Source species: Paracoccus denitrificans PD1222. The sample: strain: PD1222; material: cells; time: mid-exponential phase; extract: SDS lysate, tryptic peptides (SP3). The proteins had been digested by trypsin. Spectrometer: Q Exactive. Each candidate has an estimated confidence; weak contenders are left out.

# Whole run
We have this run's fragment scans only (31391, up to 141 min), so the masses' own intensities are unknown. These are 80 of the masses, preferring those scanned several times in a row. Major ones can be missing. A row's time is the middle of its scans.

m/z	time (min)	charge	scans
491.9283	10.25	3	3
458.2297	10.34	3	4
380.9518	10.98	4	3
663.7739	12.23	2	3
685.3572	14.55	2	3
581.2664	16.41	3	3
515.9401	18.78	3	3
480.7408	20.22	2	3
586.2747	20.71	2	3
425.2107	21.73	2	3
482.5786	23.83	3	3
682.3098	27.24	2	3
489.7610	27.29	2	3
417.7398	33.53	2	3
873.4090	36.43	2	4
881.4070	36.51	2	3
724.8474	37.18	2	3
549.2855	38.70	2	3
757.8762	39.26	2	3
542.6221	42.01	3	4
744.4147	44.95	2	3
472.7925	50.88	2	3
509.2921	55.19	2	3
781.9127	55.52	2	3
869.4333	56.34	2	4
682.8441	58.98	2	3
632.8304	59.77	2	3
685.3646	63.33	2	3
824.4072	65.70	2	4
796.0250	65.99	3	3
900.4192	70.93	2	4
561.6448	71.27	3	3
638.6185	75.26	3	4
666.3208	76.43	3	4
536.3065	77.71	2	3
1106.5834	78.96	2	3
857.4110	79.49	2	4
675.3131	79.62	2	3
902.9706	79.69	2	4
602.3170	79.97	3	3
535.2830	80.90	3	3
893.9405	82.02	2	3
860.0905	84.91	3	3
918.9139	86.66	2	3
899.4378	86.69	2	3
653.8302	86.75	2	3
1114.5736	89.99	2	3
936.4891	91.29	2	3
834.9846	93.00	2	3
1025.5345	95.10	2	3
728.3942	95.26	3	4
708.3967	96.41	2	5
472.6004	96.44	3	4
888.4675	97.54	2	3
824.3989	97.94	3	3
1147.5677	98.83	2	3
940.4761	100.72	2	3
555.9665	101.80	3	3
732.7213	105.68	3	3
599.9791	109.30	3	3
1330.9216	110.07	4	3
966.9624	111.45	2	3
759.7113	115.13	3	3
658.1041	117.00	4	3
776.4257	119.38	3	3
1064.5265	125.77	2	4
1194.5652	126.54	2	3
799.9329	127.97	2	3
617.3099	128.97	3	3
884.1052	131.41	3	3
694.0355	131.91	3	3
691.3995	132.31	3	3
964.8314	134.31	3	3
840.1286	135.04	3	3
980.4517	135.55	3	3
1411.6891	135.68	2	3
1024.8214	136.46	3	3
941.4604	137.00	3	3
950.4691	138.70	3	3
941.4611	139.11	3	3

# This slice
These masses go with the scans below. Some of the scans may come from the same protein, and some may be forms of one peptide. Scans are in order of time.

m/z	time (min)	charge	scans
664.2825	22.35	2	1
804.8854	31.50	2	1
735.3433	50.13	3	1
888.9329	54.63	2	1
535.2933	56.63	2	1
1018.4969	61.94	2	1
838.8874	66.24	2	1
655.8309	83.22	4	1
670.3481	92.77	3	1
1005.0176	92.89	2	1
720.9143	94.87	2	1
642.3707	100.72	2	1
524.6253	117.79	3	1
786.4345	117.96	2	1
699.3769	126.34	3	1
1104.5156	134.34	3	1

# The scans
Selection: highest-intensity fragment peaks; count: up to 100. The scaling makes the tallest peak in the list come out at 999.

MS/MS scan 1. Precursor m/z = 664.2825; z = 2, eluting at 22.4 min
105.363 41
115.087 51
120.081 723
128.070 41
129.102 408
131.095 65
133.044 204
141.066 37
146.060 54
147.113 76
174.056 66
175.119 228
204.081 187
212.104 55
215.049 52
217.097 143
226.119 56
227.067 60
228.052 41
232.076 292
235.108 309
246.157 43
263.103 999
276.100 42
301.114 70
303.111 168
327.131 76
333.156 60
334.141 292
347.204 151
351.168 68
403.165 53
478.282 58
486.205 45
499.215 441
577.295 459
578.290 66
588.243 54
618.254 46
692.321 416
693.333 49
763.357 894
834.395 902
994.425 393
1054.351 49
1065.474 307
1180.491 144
Putative peptide: FDAC[+57.0215]AADTETAR
Confidence: 99%
Other candidates: n/a
Protein: OmpA/MotB domain protein (Pden_0626, A1AZP4)
Ions assigned:
| m/z | ion |
|---|---|
| 120.081 | immonium F |
| 133.044 | immonium C(cam) |
| 175.119 | y1 |
| 204.081 | int(AC[+57.0215]-CO) |
| 232.076 | int(AC[+57.0215]) |
| 235.108 | a2 |
| 246.157 | y2 |
| 263.103 | b2 |
| 303.111 | int(AC[+57.0215]A) |
| 334.141 | b3 |
| 347.204 | y3 |
| 577.295 | y5 |
| 692.321 | y6 |
| 763.357 | y7 |
| 834.395 | y8 |
| 994.425 | y9 |
| 1065.474 | y10 |
| 1180.491 | y11 |

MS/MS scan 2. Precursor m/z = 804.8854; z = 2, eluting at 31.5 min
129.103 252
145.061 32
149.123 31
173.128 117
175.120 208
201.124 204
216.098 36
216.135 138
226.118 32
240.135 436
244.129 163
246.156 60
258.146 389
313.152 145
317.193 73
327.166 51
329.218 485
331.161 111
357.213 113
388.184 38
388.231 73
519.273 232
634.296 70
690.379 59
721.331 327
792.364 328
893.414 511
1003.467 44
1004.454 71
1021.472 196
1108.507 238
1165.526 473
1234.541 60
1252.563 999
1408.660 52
Putative peptide: ISGVSGSQTASDMAAAR
Confidence: 99%
Other candidates: n/a
Protein: OmpA/MotB domain protein (Pden_0626, A1AZP4)
Ions assigned:
| m/z | ion |
|---|---|
| 145.061 | int(SG) |
| 173.128 | a2 |
| 175.120 | y1 |
| 201.124 | b2 |
| 216.098 | int(SQ) |
| 226.118 | int(SGV-H2O) |
| 240.135 | b3-H2O |
| 244.129 | int(SGV) |
| 246.156 | y2 |
| 258.146 | b3 |
| 317.193 | y3 |
| 329.218 | a4 |
| 331.161 | int(SGVS) |
| 357.213 | b4 |
| 388.184 | int(SQTA) |
| 388.231 | y4 |
| 519.273 | y5 |
| 634.296 | y6 |
| 721.331 | y7 |
| 792.364 | y8 |
| 893.414 | y9 |
| 1003.467 | y10-H2O |
| 1004.454 | y10-NH3 |
| 1021.472 | y10 |
| 1108.507 | y11 |
| 1165.526 | y12 |
| 1234.541 | y13-H2O |
| 1252.563 | y13 |
| 1408.660 | y15 |

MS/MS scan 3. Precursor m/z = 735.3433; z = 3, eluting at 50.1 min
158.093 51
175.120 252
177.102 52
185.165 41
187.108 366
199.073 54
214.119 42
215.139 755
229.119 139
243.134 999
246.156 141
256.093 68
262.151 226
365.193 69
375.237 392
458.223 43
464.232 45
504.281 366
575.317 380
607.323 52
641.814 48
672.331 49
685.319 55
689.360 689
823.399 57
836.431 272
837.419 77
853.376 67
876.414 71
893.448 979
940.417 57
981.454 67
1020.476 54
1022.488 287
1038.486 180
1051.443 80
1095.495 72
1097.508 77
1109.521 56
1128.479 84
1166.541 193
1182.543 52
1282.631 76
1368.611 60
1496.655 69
Putative peptide: IEIGGHTDSQGSEGFNAELSR
Confidence: 99%
Other candidates: n/a
Protein: OmpA/MotB domain protein (Pden_0626, A1AZP4)
Ions assigned:
| m/z | ion |
|---|---|
| 158.093 | y1-NH3 |
| 175.120 | y1 |
| 215.139 | a2 |
| 243.134 | b2 |
| 262.151 | y2 |
| 365.193 | int(IGGH) |
| 375.237 | y3 |
| 504.281 | y4 |
| 575.317 | y5 |
| 607.323 | b6 |
| 672.331 | y6-NH3 |
| 689.360 | y6 |
| 823.399 | b8 |
| 836.431 | y7 |
| 876.414 | y8-NH3 |
| 893.448 | y8 |
| 981.454 | y19(2+) |
| 1020.476 | b10-H2O |
| 1022.488 | y9 |
| 1038.486 | b10 |
| 1095.495 | b11 |
| 1109.521 | y10 |
| 1166.541 | y11 |
| 1182.543 | b12 |
| 1368.611 | b14 |
| 1496.655 | y14 |

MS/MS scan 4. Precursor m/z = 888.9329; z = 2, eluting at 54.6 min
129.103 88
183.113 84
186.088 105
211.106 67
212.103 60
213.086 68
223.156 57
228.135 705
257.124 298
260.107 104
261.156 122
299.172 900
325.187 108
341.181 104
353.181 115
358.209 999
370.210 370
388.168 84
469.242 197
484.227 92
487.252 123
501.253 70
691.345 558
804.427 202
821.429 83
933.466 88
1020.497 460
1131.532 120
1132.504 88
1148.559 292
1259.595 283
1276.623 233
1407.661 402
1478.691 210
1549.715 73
Putative peptide: LNAAMQQSEIGFEPNK
Confidence: 99%
Other candidates: n/a
Protein: OmpA/MotB domain protein (Pden_0626, A1AZP4)
Ions assigned:
| m/z | ion |
|---|---|
| 129.103 | y1-H2O |
| 186.088 | int(NA) |
| 211.106 | b2-NH3 |
| 212.103 | int(PN) |
| 228.135 | b2 |
| 257.124 | int(QQ) |
| 260.107 | int(MQ) |
| 261.156 | y2 |
| 299.172 | b3 |
| 341.181 | y3-NH3 |
| 353.181 | b4-NH3 |
| 358.209 | y3 |
| 370.210 | b4 |
| 388.168 | int(MQQ) |
| 469.242 | y4-H2O |
| 484.227 | b5-NH3 |
| 487.252 | y4 |
| 501.253 | b5 |
| 691.345 | y6 |
| 804.427 | y7 |
| 933.466 | y8 |
| 1020.497 | y9 |
| 1131.532 | y10-NH3 |
| 1148.559 | y10 |
| 1259.595 | y11-NH3 |
| 1276.623 | y11 |
| 1407.661 | y12 |
| 1478.691 | y13 |
| 1549.715 | y14 |

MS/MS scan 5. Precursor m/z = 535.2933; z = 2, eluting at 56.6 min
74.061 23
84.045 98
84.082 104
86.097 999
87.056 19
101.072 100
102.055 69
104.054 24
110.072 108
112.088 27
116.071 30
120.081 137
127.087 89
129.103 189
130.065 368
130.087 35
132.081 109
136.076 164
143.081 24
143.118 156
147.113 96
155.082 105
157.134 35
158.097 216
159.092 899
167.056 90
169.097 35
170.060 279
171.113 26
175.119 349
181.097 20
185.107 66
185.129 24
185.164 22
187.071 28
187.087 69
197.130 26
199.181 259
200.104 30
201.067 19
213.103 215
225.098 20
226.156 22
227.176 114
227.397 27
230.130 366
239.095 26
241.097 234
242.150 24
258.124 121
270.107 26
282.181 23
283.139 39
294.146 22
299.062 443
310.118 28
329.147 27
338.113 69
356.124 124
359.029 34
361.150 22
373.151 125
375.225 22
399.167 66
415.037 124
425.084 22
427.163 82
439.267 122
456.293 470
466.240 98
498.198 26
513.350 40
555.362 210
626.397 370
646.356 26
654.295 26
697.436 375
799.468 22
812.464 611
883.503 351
Putative peptide: WADAAVPAIR
Confidence: 99%
Other candidates: n/a
Protein: OmpA/MotB domain protein (Pden_0626, A1AZP4)
Ions assigned:
| m/z | ion |
|---|---|
| 86.097 | immonium L/I |
| 112.088 | immonium R-NH3 |
| 143.081 | int(AA) |
| 143.118 | int(AV-CO) |
| 157.134 | int(AI-CO) |
| 159.092 | immonium W |
| 169.097 | int(PA) |
| 171.113 | int(AV) |
| 175.119 | y1 |
| 185.129 | int(AI) |
| 187.071 | int(AD) |
| 197.130 | int(VP) |
| 230.130 | a2 |
| 242.150 | int(AAV) |
| 258.124 | b2 |
| 282.181 | int(PAI) |
| 329.147 | int(ADAA) |
| 373.151 | b3 |
| 439.267 | y4-NH3 |
| 456.293 | y4 |
| 555.362 | y5 |
| 626.397 | y6 |
| 697.436 | y7 |
| 812.464 | y8 |
| 883.503 | y9 |

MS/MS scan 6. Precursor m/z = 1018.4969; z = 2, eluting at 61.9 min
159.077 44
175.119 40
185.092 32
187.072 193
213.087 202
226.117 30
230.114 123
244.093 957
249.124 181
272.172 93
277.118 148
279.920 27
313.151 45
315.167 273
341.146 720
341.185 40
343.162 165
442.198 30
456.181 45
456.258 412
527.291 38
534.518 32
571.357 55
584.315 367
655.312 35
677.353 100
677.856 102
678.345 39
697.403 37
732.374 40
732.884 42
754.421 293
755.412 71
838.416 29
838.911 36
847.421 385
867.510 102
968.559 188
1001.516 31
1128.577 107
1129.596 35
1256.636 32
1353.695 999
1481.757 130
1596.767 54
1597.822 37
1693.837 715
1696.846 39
Putative peptide: DAGVPDQPQC[+57.0215]TLGLGAPSPR
Confidence: 99%
Other candidates: n/a
Protein: OmpA/MotB domain protein (Pden_0626, A1AZP4)
Ions assigned:
| m/z | ion |
|---|---|
| 159.077 | a2 |
| 175.119 | y1 |
| 185.092 | int(PS) |
| 187.072 | b2 |
| 213.087 | int(PD) |
| 226.117 | int(QP) |
| 244.093 | b3 |
| 272.172 | y2 |
| 313.151 | int(GAPS) |
| 315.167 | a4 |
| 341.146 | int(PDQ) |
| 343.162 | b4 |
| 456.258 | y4 |
| 527.291 | y5 |
| 584.315 | y6 |
| 677.353 | y13(2+) |
| 677.856 | y13(2+) iso1 |
| 697.403 | y7 |
| 732.374 | y14-H2O(2+) |
| 754.421 | y8 |
| 838.416 | y16-H2O(2+) |
| 838.911 | y16-NH3(2+) |
| 847.421 | y16(2+) |
| 867.510 | y9 |
| 968.559 | y10 |
| 1128.577 | y11 |
| 1256.636 | y12 |
| 1353.695 | y13 |
| 1481.757 | y14 |
| 1693.837 | y16 |

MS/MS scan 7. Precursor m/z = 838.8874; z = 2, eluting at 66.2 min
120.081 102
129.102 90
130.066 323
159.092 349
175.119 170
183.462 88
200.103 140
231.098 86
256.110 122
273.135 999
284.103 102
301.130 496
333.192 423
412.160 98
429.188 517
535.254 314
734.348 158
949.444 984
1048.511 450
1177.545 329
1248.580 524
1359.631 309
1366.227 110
Putative peptide: NWQAEVSQAQSDWK
Confidence: 99%
Other candidates: n/a
Protein: Ribosomal RNA small subunit methyltransferase G (rsmG, A1AXX8)
Ions assigned:
| m/z | ion |
|---|---|
| 129.102 | y1-H2O |
| 159.092 | immonium W |
| 200.103 | int(QA) |
| 273.135 | a2 |
| 284.103 | b2-NH3 |
| 301.130 | b2 |
| 333.192 | y2 |
| 412.160 | b3-NH3 |
| 429.188 | b3 |
| 535.254 | y4 |
| 734.348 | y6 |
| 949.444 | y8 |
| 1048.511 | y9 |
| 1177.545 | y10 |
| 1248.580 | y11 |
| 1359.631 | y12-NH3 |

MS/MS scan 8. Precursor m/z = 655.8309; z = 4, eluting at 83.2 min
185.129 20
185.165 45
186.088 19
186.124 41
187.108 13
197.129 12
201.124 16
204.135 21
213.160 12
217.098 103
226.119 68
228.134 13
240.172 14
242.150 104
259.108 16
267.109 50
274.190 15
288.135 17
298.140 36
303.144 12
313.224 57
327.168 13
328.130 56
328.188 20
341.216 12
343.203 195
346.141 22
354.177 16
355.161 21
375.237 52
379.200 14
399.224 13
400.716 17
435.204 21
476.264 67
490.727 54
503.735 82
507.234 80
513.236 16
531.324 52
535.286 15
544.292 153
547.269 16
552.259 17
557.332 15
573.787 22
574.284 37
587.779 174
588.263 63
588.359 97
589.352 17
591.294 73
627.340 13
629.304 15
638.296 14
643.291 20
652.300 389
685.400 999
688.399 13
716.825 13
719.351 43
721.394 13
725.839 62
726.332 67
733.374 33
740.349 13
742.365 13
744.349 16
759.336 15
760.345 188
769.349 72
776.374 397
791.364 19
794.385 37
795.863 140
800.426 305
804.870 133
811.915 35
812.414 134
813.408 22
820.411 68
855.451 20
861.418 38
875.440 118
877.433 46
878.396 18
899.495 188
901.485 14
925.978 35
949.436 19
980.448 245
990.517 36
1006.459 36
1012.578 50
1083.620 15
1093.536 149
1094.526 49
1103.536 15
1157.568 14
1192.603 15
Putative peptide: HEKPGEAEAGPAEFSALVDPGGVSLR
Confidence: 99%
Other candidates: n/a
Protein: OmpA/MotB domain protein (Pden_0626, A1AZP4)
Ions assigned:
| m/z | ion |
|---|---|
| 185.129 | int(AL) |
| 185.165 | int(LV-CO) |
| 187.108 | int(VS) |
| 201.124 | int(SL) |
| 213.160 | int(LV) |
| 226.119 | int(AGP) |
| 267.109 | b2 |
| 298.140 | int(PAE) |
| 328.188 | int(LVD) |
| 343.203 | y7(2+) |
| 355.161 | int(PGEA) |
| 375.237 | y3 |
| 399.224 | int(ALVD) |
| 400.716 | y8(2+) |
| 435.204 | b13(3+) |
| 503.735 | b10(2+) |
| 513.236 | b15(3+) |
| 531.324 | y5 |
| 552.259 | b11(2+) |
| 587.779 | b12(2+) |
| 643.291 | b13-H2O(2+) |
| 652.300 | b13(2+) |
| 685.400 | y7 |
| 716.825 | b14-H2O(2+) |
| 725.839 | b14(2+) |
| 760.345 | b15-H2O(2+) |
| 769.349 | b15(2+) |
| 795.863 | b16-H2O(2+) |
| 800.426 | y8 |
| 804.870 | b16(2+) |
| 861.418 | b17(2+) |
| 878.396 | b8 |
| 899.495 | y9 |
| 949.436 | b9 |
| 1006.459 | b10 |
| 1012.578 | y10 |
| 1083.620 | y11 |
Looks chimeric with: YRPETFADLVGQDAMVR/3 at m/z 656.66, with y2 274.190, y4 476.264, y5 591.294, y6 719.351, y7 776.374, b6 794.385, y8 875.440, b8 980.448, b9 1093.536, b10 1192.603

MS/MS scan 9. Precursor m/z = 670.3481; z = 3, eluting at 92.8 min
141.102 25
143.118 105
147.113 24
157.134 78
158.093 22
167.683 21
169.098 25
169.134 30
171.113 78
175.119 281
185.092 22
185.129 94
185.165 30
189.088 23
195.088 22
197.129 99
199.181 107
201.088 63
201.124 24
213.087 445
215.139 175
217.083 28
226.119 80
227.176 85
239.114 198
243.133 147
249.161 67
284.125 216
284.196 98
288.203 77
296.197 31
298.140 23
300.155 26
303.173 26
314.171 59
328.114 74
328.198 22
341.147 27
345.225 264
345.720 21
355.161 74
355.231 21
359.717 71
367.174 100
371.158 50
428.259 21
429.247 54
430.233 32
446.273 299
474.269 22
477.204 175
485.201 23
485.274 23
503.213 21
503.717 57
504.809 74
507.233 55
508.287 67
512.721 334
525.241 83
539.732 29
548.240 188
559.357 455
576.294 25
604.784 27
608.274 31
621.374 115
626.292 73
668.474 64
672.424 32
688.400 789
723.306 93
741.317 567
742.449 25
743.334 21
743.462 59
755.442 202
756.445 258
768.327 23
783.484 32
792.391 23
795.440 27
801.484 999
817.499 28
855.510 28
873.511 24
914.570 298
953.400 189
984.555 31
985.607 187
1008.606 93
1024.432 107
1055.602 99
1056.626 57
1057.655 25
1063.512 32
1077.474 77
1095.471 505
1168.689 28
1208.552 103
Putative peptide: THQSATDPDAAILEITGLR
Confidence: 99%
Other candidates: n/a
Protein: Ribosomal RNA small subunit methyltransferase G (rsmG, A1AXX8)
Ions assigned:
| m/z | ion |
|---|---|
| 143.118 | int(GL-CO) |
| 157.134 | int(AI-CO) |
| 158.093 | y1-NH3 |
| 171.113 | int(GL) |
| 175.119 | y1 |
| 185.092 | int(DP-CO) |
| 185.129 | int(AI) |
| 189.088 | int(TD-CO) |
| 197.129 | int(IT-H2O) |
| 199.181 | int(IL-CO) |
| 213.087 | int(DP) |
| 215.139 | int(IT) |
| 217.083 | int(TD) |
| 227.176 | int(IL) |
| 239.114 | b2 |
| 243.133 | int(LE) |
| 284.125 | int(PDA) |
| 288.203 | y2 |
| 328.114 | int(DPD) |
| 328.198 | y3-NH3 |
| 345.225 | y3 |
| 355.161 | int(PDAA) |
| 367.174 | b3 |
| 371.158 | b7(2+) |
| 428.259 | y4-H2O |
| 429.247 | y4-NH3 |
| 446.273 | y4 |
| 477.204 | b9(2+) |
| 503.717 | b10-H2O(2+) |
| 507.233 | b5-H2O |
| 512.721 | b10(2+) |
| 525.241 | b5 |
| 539.732 | b11-NH3(2+) |
| 548.240 | b11(2+) |
| 559.357 | y5 |
| 604.784 | b12(2+) |
| 608.274 | b6-H2O |
| 626.292 | b6 |
| 688.400 | y6 |
| 723.306 | b7-H2O |
| 741.317 | b7 |
| 801.484 | y7 |
| 914.570 | y8 |
| 953.400 | b9 |
| 985.607 | y9 |
| 1024.432 | b10 |
| 1095.471 | b11 |
| 1208.552 | b12 |

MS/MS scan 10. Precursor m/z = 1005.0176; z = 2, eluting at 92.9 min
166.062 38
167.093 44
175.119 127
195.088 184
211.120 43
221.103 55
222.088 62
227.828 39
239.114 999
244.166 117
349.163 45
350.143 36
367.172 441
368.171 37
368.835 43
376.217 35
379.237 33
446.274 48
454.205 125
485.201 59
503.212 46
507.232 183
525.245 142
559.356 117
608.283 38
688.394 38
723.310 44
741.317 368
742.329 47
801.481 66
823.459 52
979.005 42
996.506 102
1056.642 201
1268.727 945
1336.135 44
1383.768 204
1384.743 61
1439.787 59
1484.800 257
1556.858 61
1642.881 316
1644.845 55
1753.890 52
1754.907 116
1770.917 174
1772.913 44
The same neutral mass as scan 9, at another charge and at about the same time. The peaks in common include that scan's b3, b5, b7, y1, y4, y5, y6 and y7.
Putative peptide: THQSATDPDAAILEITGLR
Confidence: 99%
Other candidates: n/a
Protein: Ribosomal RNA small subunit methyltransferase G (rsmG, A1AXX8)
Ions assigned:
| m/z | ion |
|---|---|
| 175.119 | y1 |
| 211.120 | a2 |
| 221.103 | b2-H2O |
| 239.114 | b2 |
| 349.163 | b3-H2O |
| 350.143 | b3-NH3 |
| 367.172 | b3 |
| 446.274 | y4 |
| 454.205 | b4 |
| 507.232 | b5-H2O |
| 525.245 | b5 |
| 559.356 | y5 |
| 608.283 | b6-H2O |
| 688.394 | y6 |
| 723.310 | b7-H2O |
| 741.317 | b7 |
| 801.481 | y7 |
| 996.506 | p-NH3(2+) |
| 1056.642 | y10 |
| 1268.727 | y12 |
| 1383.768 | y13 |
| 1484.800 | y14 |
| 1642.881 | y16 |
| 1753.890 | y17-NH3 |
| 1770.917 | y17 |

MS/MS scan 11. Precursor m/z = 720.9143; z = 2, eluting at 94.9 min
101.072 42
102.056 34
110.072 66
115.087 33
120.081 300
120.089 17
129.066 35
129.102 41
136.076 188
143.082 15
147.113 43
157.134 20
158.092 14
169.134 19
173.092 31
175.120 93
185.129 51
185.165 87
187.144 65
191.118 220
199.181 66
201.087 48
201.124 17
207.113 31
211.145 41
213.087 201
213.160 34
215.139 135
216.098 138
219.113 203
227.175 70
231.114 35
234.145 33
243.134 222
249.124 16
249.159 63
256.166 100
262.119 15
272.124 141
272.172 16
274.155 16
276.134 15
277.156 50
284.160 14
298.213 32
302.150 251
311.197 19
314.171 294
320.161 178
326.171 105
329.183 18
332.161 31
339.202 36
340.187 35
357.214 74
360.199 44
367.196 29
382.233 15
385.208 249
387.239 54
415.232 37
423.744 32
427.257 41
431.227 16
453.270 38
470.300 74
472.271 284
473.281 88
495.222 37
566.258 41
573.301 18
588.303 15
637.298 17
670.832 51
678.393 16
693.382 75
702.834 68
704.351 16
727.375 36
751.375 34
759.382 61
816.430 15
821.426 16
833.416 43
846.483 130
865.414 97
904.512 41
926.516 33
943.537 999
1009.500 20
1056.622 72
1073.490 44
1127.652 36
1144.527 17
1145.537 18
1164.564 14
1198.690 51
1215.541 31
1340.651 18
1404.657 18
Putative peptide: LEAALPPAFTLAAR
Confidence: 99%
Other candidates: n/a
Protein: OmpA/MotB domain protein (Pden_0626, A1AZP4)
Ions assigned:
| m/z | ion |
|---|---|
| 102.056 | immonium E |
| 115.087 | int(AA-CO) |
| 120.081 | immonium F |
| 143.082 | int(AA) |
| 157.134 | int(AL-CO) |
| 158.092 | y1-NH3 |
| 173.092 | int(EA-CO) |
| 175.120 | y1 |
| 185.129 | int(AL) |
| 191.118 | int(AF-CO) |
| 201.087 | int(EA) |
| 211.145 | int(LP) |
| 215.139 | a2 |
| 219.113 | int(AF) |
| 231.114 | int(FT-H2O) |
| 243.134 | b2 |
| 249.124 | int(FT) |
| 256.166 | int(AAL) |
| 272.124 | int(EAA) |
| 302.150 | int(AFT-H2O) |
| 314.171 | b3 |
| 320.161 | int(AFT) |
| 357.214 | a4 |
| 367.196 | b4-H2O |
| 385.208 | b4 |
| 415.232 | y8-NH3(2+) |
| 423.744 | y8(2+) |
| 472.271 | y9(2+) |
| 678.393 | y6 |
| 846.483 | y8 |
| 926.516 | y9-NH3 |
| 943.537 | y9 |
| 1056.622 | y10 |
| 1127.652 | y11 |
| 1198.690 | y12 |

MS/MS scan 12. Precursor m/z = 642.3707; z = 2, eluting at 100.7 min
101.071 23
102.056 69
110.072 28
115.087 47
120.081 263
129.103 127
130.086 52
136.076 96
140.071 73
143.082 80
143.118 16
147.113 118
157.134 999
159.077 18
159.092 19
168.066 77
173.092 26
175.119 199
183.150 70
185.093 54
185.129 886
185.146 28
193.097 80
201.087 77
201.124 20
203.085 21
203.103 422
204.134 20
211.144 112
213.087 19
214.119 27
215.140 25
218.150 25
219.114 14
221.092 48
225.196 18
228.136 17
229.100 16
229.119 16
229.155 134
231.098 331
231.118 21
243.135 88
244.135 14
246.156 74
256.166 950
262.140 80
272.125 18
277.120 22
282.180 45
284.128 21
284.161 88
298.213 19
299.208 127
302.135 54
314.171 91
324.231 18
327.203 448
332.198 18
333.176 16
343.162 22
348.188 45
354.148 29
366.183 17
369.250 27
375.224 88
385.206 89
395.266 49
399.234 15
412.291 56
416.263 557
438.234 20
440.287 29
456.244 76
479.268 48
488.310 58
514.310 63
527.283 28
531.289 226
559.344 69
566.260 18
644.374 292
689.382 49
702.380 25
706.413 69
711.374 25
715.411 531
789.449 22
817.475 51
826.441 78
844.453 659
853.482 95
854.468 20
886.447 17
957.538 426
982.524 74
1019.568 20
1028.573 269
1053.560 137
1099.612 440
Putative peptide: AIAALEALDGLAR
Confidence: 99%
Other candidates: n/a
Protein: OmpA/MotB domain protein (Pden_0626, A1AZP4)
Ions assigned:
| m/z | ion |
|---|---|
| 102.056 | immonium E |
| 115.087 | int(AA-CO) |
| 143.082 | int(AA) |
| 157.134 | a2 |
| 173.092 | int(EA-CO) |
| 175.119 | y1 |
| 185.129 | b2 |
| 201.087 | int(EA) |
| 201.124 | int(LD-CO) |
| 215.140 | int(LE-CO) |
| 229.119 | int(LD) |
| 243.135 | int(LE) |
| 246.156 | y2 |
| 256.166 | b3 |
| 299.208 | a4 |
| 314.171 | int(ALE) |
| 327.203 | b4 |
| 369.250 | int(IAAL) |
| 385.206 | int(AALE) |
| 399.234 | y4-NH3 |
| 412.291 | a5 |
| 416.263 | y4 |
| 440.287 | b5 |
| 479.268 | y9(2+) |
| 531.289 | y5 |
| 644.374 | y6 |
| 715.411 | y7 |
| 826.441 | y8-H2O |
| 844.453 | y8 |
| 957.538 | y9 |
| 1028.573 | y10 |
| 1099.612 | y11 |
Looks chimeric with: TEAEFFALLDK/2 at m/z 642.33, with y1 147.113, b2 231.098, y2 262.140, b3 302.135, y3 375.224, y4 488.310, y5 559.344, y6 706.413, y7 853.482, y8 982.524, y9 1053.560

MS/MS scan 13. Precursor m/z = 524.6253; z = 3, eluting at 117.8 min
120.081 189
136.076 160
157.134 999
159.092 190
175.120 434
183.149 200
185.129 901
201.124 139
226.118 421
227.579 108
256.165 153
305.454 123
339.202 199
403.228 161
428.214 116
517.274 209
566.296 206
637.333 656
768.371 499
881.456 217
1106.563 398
Putative peptide: ALAPLPQLMAYVER
Confidence: 99%
Other candidates: n/a
Protein: Ribosomal RNA small subunit methyltransferase G (rsmG, A1AXX8)
Ions assigned:
| m/z | ion |
|---|---|
| 136.076 | immonium Y |
| 157.134 | a2 |
| 175.120 | y1 |
| 185.129 | b2 |
| 226.118 | int(PQ) |
| 256.165 | b3 |
| 339.202 | int(LPQ) |
| 403.228 | y3 |
| 566.296 | y4 |
| 637.333 | y5 |
| 768.371 | y6 |
| 881.456 | y7 |
| 1106.563 | y9 |

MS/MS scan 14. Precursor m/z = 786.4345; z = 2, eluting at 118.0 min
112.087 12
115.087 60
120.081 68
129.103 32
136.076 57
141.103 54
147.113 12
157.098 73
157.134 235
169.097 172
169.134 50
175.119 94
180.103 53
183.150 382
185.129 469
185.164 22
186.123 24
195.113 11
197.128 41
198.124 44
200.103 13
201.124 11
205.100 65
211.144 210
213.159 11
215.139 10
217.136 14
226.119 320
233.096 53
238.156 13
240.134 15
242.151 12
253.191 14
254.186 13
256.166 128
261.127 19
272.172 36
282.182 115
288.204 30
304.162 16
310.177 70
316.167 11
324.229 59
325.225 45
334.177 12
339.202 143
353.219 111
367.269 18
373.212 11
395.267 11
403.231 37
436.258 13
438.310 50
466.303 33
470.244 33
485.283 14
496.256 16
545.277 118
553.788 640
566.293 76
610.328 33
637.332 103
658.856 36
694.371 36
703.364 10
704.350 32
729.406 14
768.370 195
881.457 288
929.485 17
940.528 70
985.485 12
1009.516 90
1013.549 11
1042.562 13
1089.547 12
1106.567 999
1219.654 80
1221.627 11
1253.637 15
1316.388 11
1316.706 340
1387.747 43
The same neutral mass as scan 13, at another charge and at about the same time. Recurring here: scan 13's b3, y1, y3, y4, y5, y6, y7 and y9.
Putative peptide: ALAPLPQLMAYVER
Confidence: 99%
Other candidates: n/a
Protein: Ribosomal RNA small subunit methyltransferase G (rsmG, A1AXX8)
Ions assigned:
| m/z | ion |
|---|---|
| 112.087 | immonium R-NH3 |
| 136.076 | immonium Y |
| 141.103 | int(AP-CO) |
| 157.134 | a2 |
| 169.097 | int(AP) |
| 175.119 | y1 |
| 183.150 | int(PL-CO) |
| 185.129 | b2 |
| 198.124 | int(PQ-CO) |
| 211.144 | int(PL) |
| 226.119 | int(PQ) |
| 238.156 | b3-H2O |
| 242.151 | int(QL) |
| 256.166 | b3 |
| 282.182 | int(LAP) |
| 304.162 | y2 |
| 316.167 | int(LMA) |
| 325.225 | a4 |
| 334.177 | int(AYV) |
| 339.202 | int(LPQ) |
| 353.219 | b4 |
| 395.267 | int(LAPL) |
| 403.231 | y3 |
| 436.258 | int(PLPQ) |
| 438.310 | a5 |
| 466.303 | b5 |
| 470.244 | int(PQLM) |
| 496.256 | y8-H2O(2+) |
| 545.277 | y9-NH3(2+) |
| 553.788 | y9(2+) |
| 566.293 | y4 |
| 610.328 | y10(2+) |
| 637.332 | y5 |
| 658.856 | y11(2+) |
| 694.371 | y12(2+) |
| 704.350 | int(PQLMAY) |
| 768.370 | y6 |
| 881.457 | y7 |
| 1009.516 | y8 |
| 1089.547 | y9-NH3 |
| 1106.567 | y9 |
| 1219.654 | y10 |
| 1316.706 | y11 |
| 1387.747 | y12 |

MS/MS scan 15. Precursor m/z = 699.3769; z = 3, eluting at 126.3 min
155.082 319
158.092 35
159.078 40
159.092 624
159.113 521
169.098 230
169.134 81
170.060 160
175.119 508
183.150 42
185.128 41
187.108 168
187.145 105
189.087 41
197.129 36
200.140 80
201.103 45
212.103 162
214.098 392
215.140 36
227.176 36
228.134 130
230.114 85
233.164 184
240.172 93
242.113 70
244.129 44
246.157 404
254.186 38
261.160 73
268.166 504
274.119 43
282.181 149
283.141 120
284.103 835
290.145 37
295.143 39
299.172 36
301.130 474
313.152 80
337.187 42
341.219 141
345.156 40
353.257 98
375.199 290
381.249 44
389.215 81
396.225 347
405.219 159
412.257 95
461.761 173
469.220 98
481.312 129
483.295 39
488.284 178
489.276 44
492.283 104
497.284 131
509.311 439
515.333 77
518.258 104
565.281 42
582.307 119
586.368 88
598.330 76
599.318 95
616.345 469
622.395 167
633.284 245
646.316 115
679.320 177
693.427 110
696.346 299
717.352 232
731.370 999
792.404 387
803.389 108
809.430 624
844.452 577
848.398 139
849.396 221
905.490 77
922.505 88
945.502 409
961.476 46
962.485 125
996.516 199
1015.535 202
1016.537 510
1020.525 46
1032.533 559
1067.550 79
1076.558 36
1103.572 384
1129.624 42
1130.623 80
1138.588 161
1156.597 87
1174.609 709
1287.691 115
Putative peptide: WNPAINLIAASTIDQIEAR
Confidence: 99%
Other candidates: n/a
Protein: Ribosomal RNA small subunit methyltransferase G (rsmG, A1AXX8)
Ions assigned:
| m/z | ion |
|---|---|
| 158.092 | y1-NH3 |
| 159.078 | int(AS) |
| 159.092 | immonium W |
| 169.098 | int(PA) |
| 175.119 | y1 |
| 185.128 | int(AI) |
| 187.145 | int(TI-CO) |
| 189.087 | int(ST) |
| 197.129 | int(TI-H2O) |
| 200.140 | int(IN-CO) |
| 212.103 | int(NP) |
| 215.140 | int(TI) |
| 227.176 | int(LI) |
| 228.134 | int(IN) |
| 230.114 | int(AAS) |
| 246.157 | y2 |
| 282.181 | int(PAI) |
| 283.141 | int(NPA) |
| 284.103 | b2-NH3 |
| 299.172 | int(AIN) |
| 301.130 | b2 |
| 341.219 | int(INL) |
| 375.199 | y3 |
| 396.225 | int(NPAI) |
| 412.257 | int(AINL) |
| 469.220 | b4 |
| 488.284 | y4 |
| 509.311 | int(PAINL) |
| 565.281 | b5-NH3 |
| 582.307 | b5 |
| 598.330 | y5-H2O |
| 599.318 | y5-NH3 |
| 616.345 | y5 |
| 622.395 | int(PAINLI) |
| 679.320 | b6-NH3 |
| 696.346 | b6 |
| 731.370 | y6 |
| 792.404 | b7-NH3 |
| 809.430 | b7 |
| 844.452 | y7 |
| 905.490 | b8-NH3 |
| 945.502 | y8 |
| 1032.533 | y9 |
| 1103.572 | y10 |
| 1156.597 | y11-H2O |
| 1174.609 | y11 |
| 1287.691 | y12 |

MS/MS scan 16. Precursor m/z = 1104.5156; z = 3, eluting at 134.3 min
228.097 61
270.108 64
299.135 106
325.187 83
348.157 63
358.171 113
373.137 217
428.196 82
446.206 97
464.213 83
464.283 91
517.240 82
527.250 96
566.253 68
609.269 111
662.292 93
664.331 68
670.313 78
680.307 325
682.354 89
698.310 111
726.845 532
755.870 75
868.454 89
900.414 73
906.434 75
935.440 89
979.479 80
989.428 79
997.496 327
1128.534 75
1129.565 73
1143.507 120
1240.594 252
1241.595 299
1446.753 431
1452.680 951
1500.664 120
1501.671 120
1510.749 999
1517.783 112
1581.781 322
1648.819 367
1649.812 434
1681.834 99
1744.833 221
Putative peptide: QTGAPQVSDLMEGADYPVPDGWEDAFAFGLK
Confidence: 90%
Other candidates: n/a
Protein: OmpA/MotB domain protein (Pden_0626, A1AZP4)
Ions assigned:
| m/z | ion |
|---|---|
| 270.108 | b3-NH3 |
| 325.187 | int(PQV) |
| 358.171 | b4 |
| 373.137 | int(EGAD) |
| 464.283 | y4 |
| 527.250 | int(PQVSD) |
| 566.253 | b6-NH3 |
| 682.354 | b7 |
| 726.845 | y13(2+) |
| 868.454 | y8 |
| 906.434 | y16(2+) |
| 979.479 | b10-H2O |
| 997.496 | b10 |
| 1128.534 | b11 |
| 1240.594 | y11 |
| 1241.595 | y11 iso1 |
| 1452.680 | y13 |
| 1500.664 | b15 |
| 1501.671 | b15 iso1 |
| 1648.819 | y15 |
| 1649.812 | y15 iso1 |

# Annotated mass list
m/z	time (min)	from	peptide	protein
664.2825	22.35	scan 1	FDAC[+57.0215]AADTETAR	OmpA/MotB domain protein (A1AZP4)
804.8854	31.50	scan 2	ISGVSGSQTASDMAAAR	OmpA/MotB domain protein (A1AZP4)
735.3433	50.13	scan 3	IEIGGHTDSQGSEGFNAELSR	OmpA/MotB domain protein (A1AZP4)
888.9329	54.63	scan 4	LNAAMQQSEIGFEPNK	OmpA/MotB domain protein (A1AZP4)
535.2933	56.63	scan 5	WADAAVPAIR	OmpA/MotB domain protein (A1AZP4)
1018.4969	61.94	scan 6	DAGVPDQPQC[+57.0215]TLGLGAPSPR	OmpA/MotB domain protein (A1AZP4)
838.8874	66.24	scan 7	NWQAEVSQAQSDWK	rsmG
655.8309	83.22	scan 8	HEKPGEAEAGPAEFSALVDPGGVSLR	OmpA/MotB domain protein (A1AZP4)
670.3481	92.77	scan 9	THQSATDPDAAILEITGLR	rsmG
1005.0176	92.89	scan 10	THQSATDPDAAILEITGLR	rsmG
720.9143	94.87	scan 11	LEAALPPAFTLAAR	OmpA/MotB domain protein (A1AZP4)
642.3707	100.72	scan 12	AIAALEALDGLAR	OmpA/MotB domain protein (A1AZP4)
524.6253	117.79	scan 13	ALAPLPQLMAYVER	rsmG
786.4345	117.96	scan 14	ALAPLPQLMAYVER	rsmG
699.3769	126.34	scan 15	WNPAINLIAASTIDQIEAR	rsmG
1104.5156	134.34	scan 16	QTGAPQVSDLMEGADYPVPDGWEDAFAFGLK	OmpA/MotB domain protein (A1AZP4)

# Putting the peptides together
- Scans 1, 2, 3, 4, 5, 6, 8, 11, 12 and 16: 10 peptides of OmpA/MotB domain protein (Pden_0626, A1AZP4). These scans cover residues 156-186, 259-270, 279-308, 345-384, 425-437, 449-465, 502-517 and 543-563 of its 768 residues.
- Scans 7, 9, 10, 13, 14 and 15: 4 peptides of Ribosomal RNA small subunit methyltransferase G (rsmG, A1AXX8). These scans cover residues 20-38, 127-140, 155-168 and 173-191 of its 193 residues.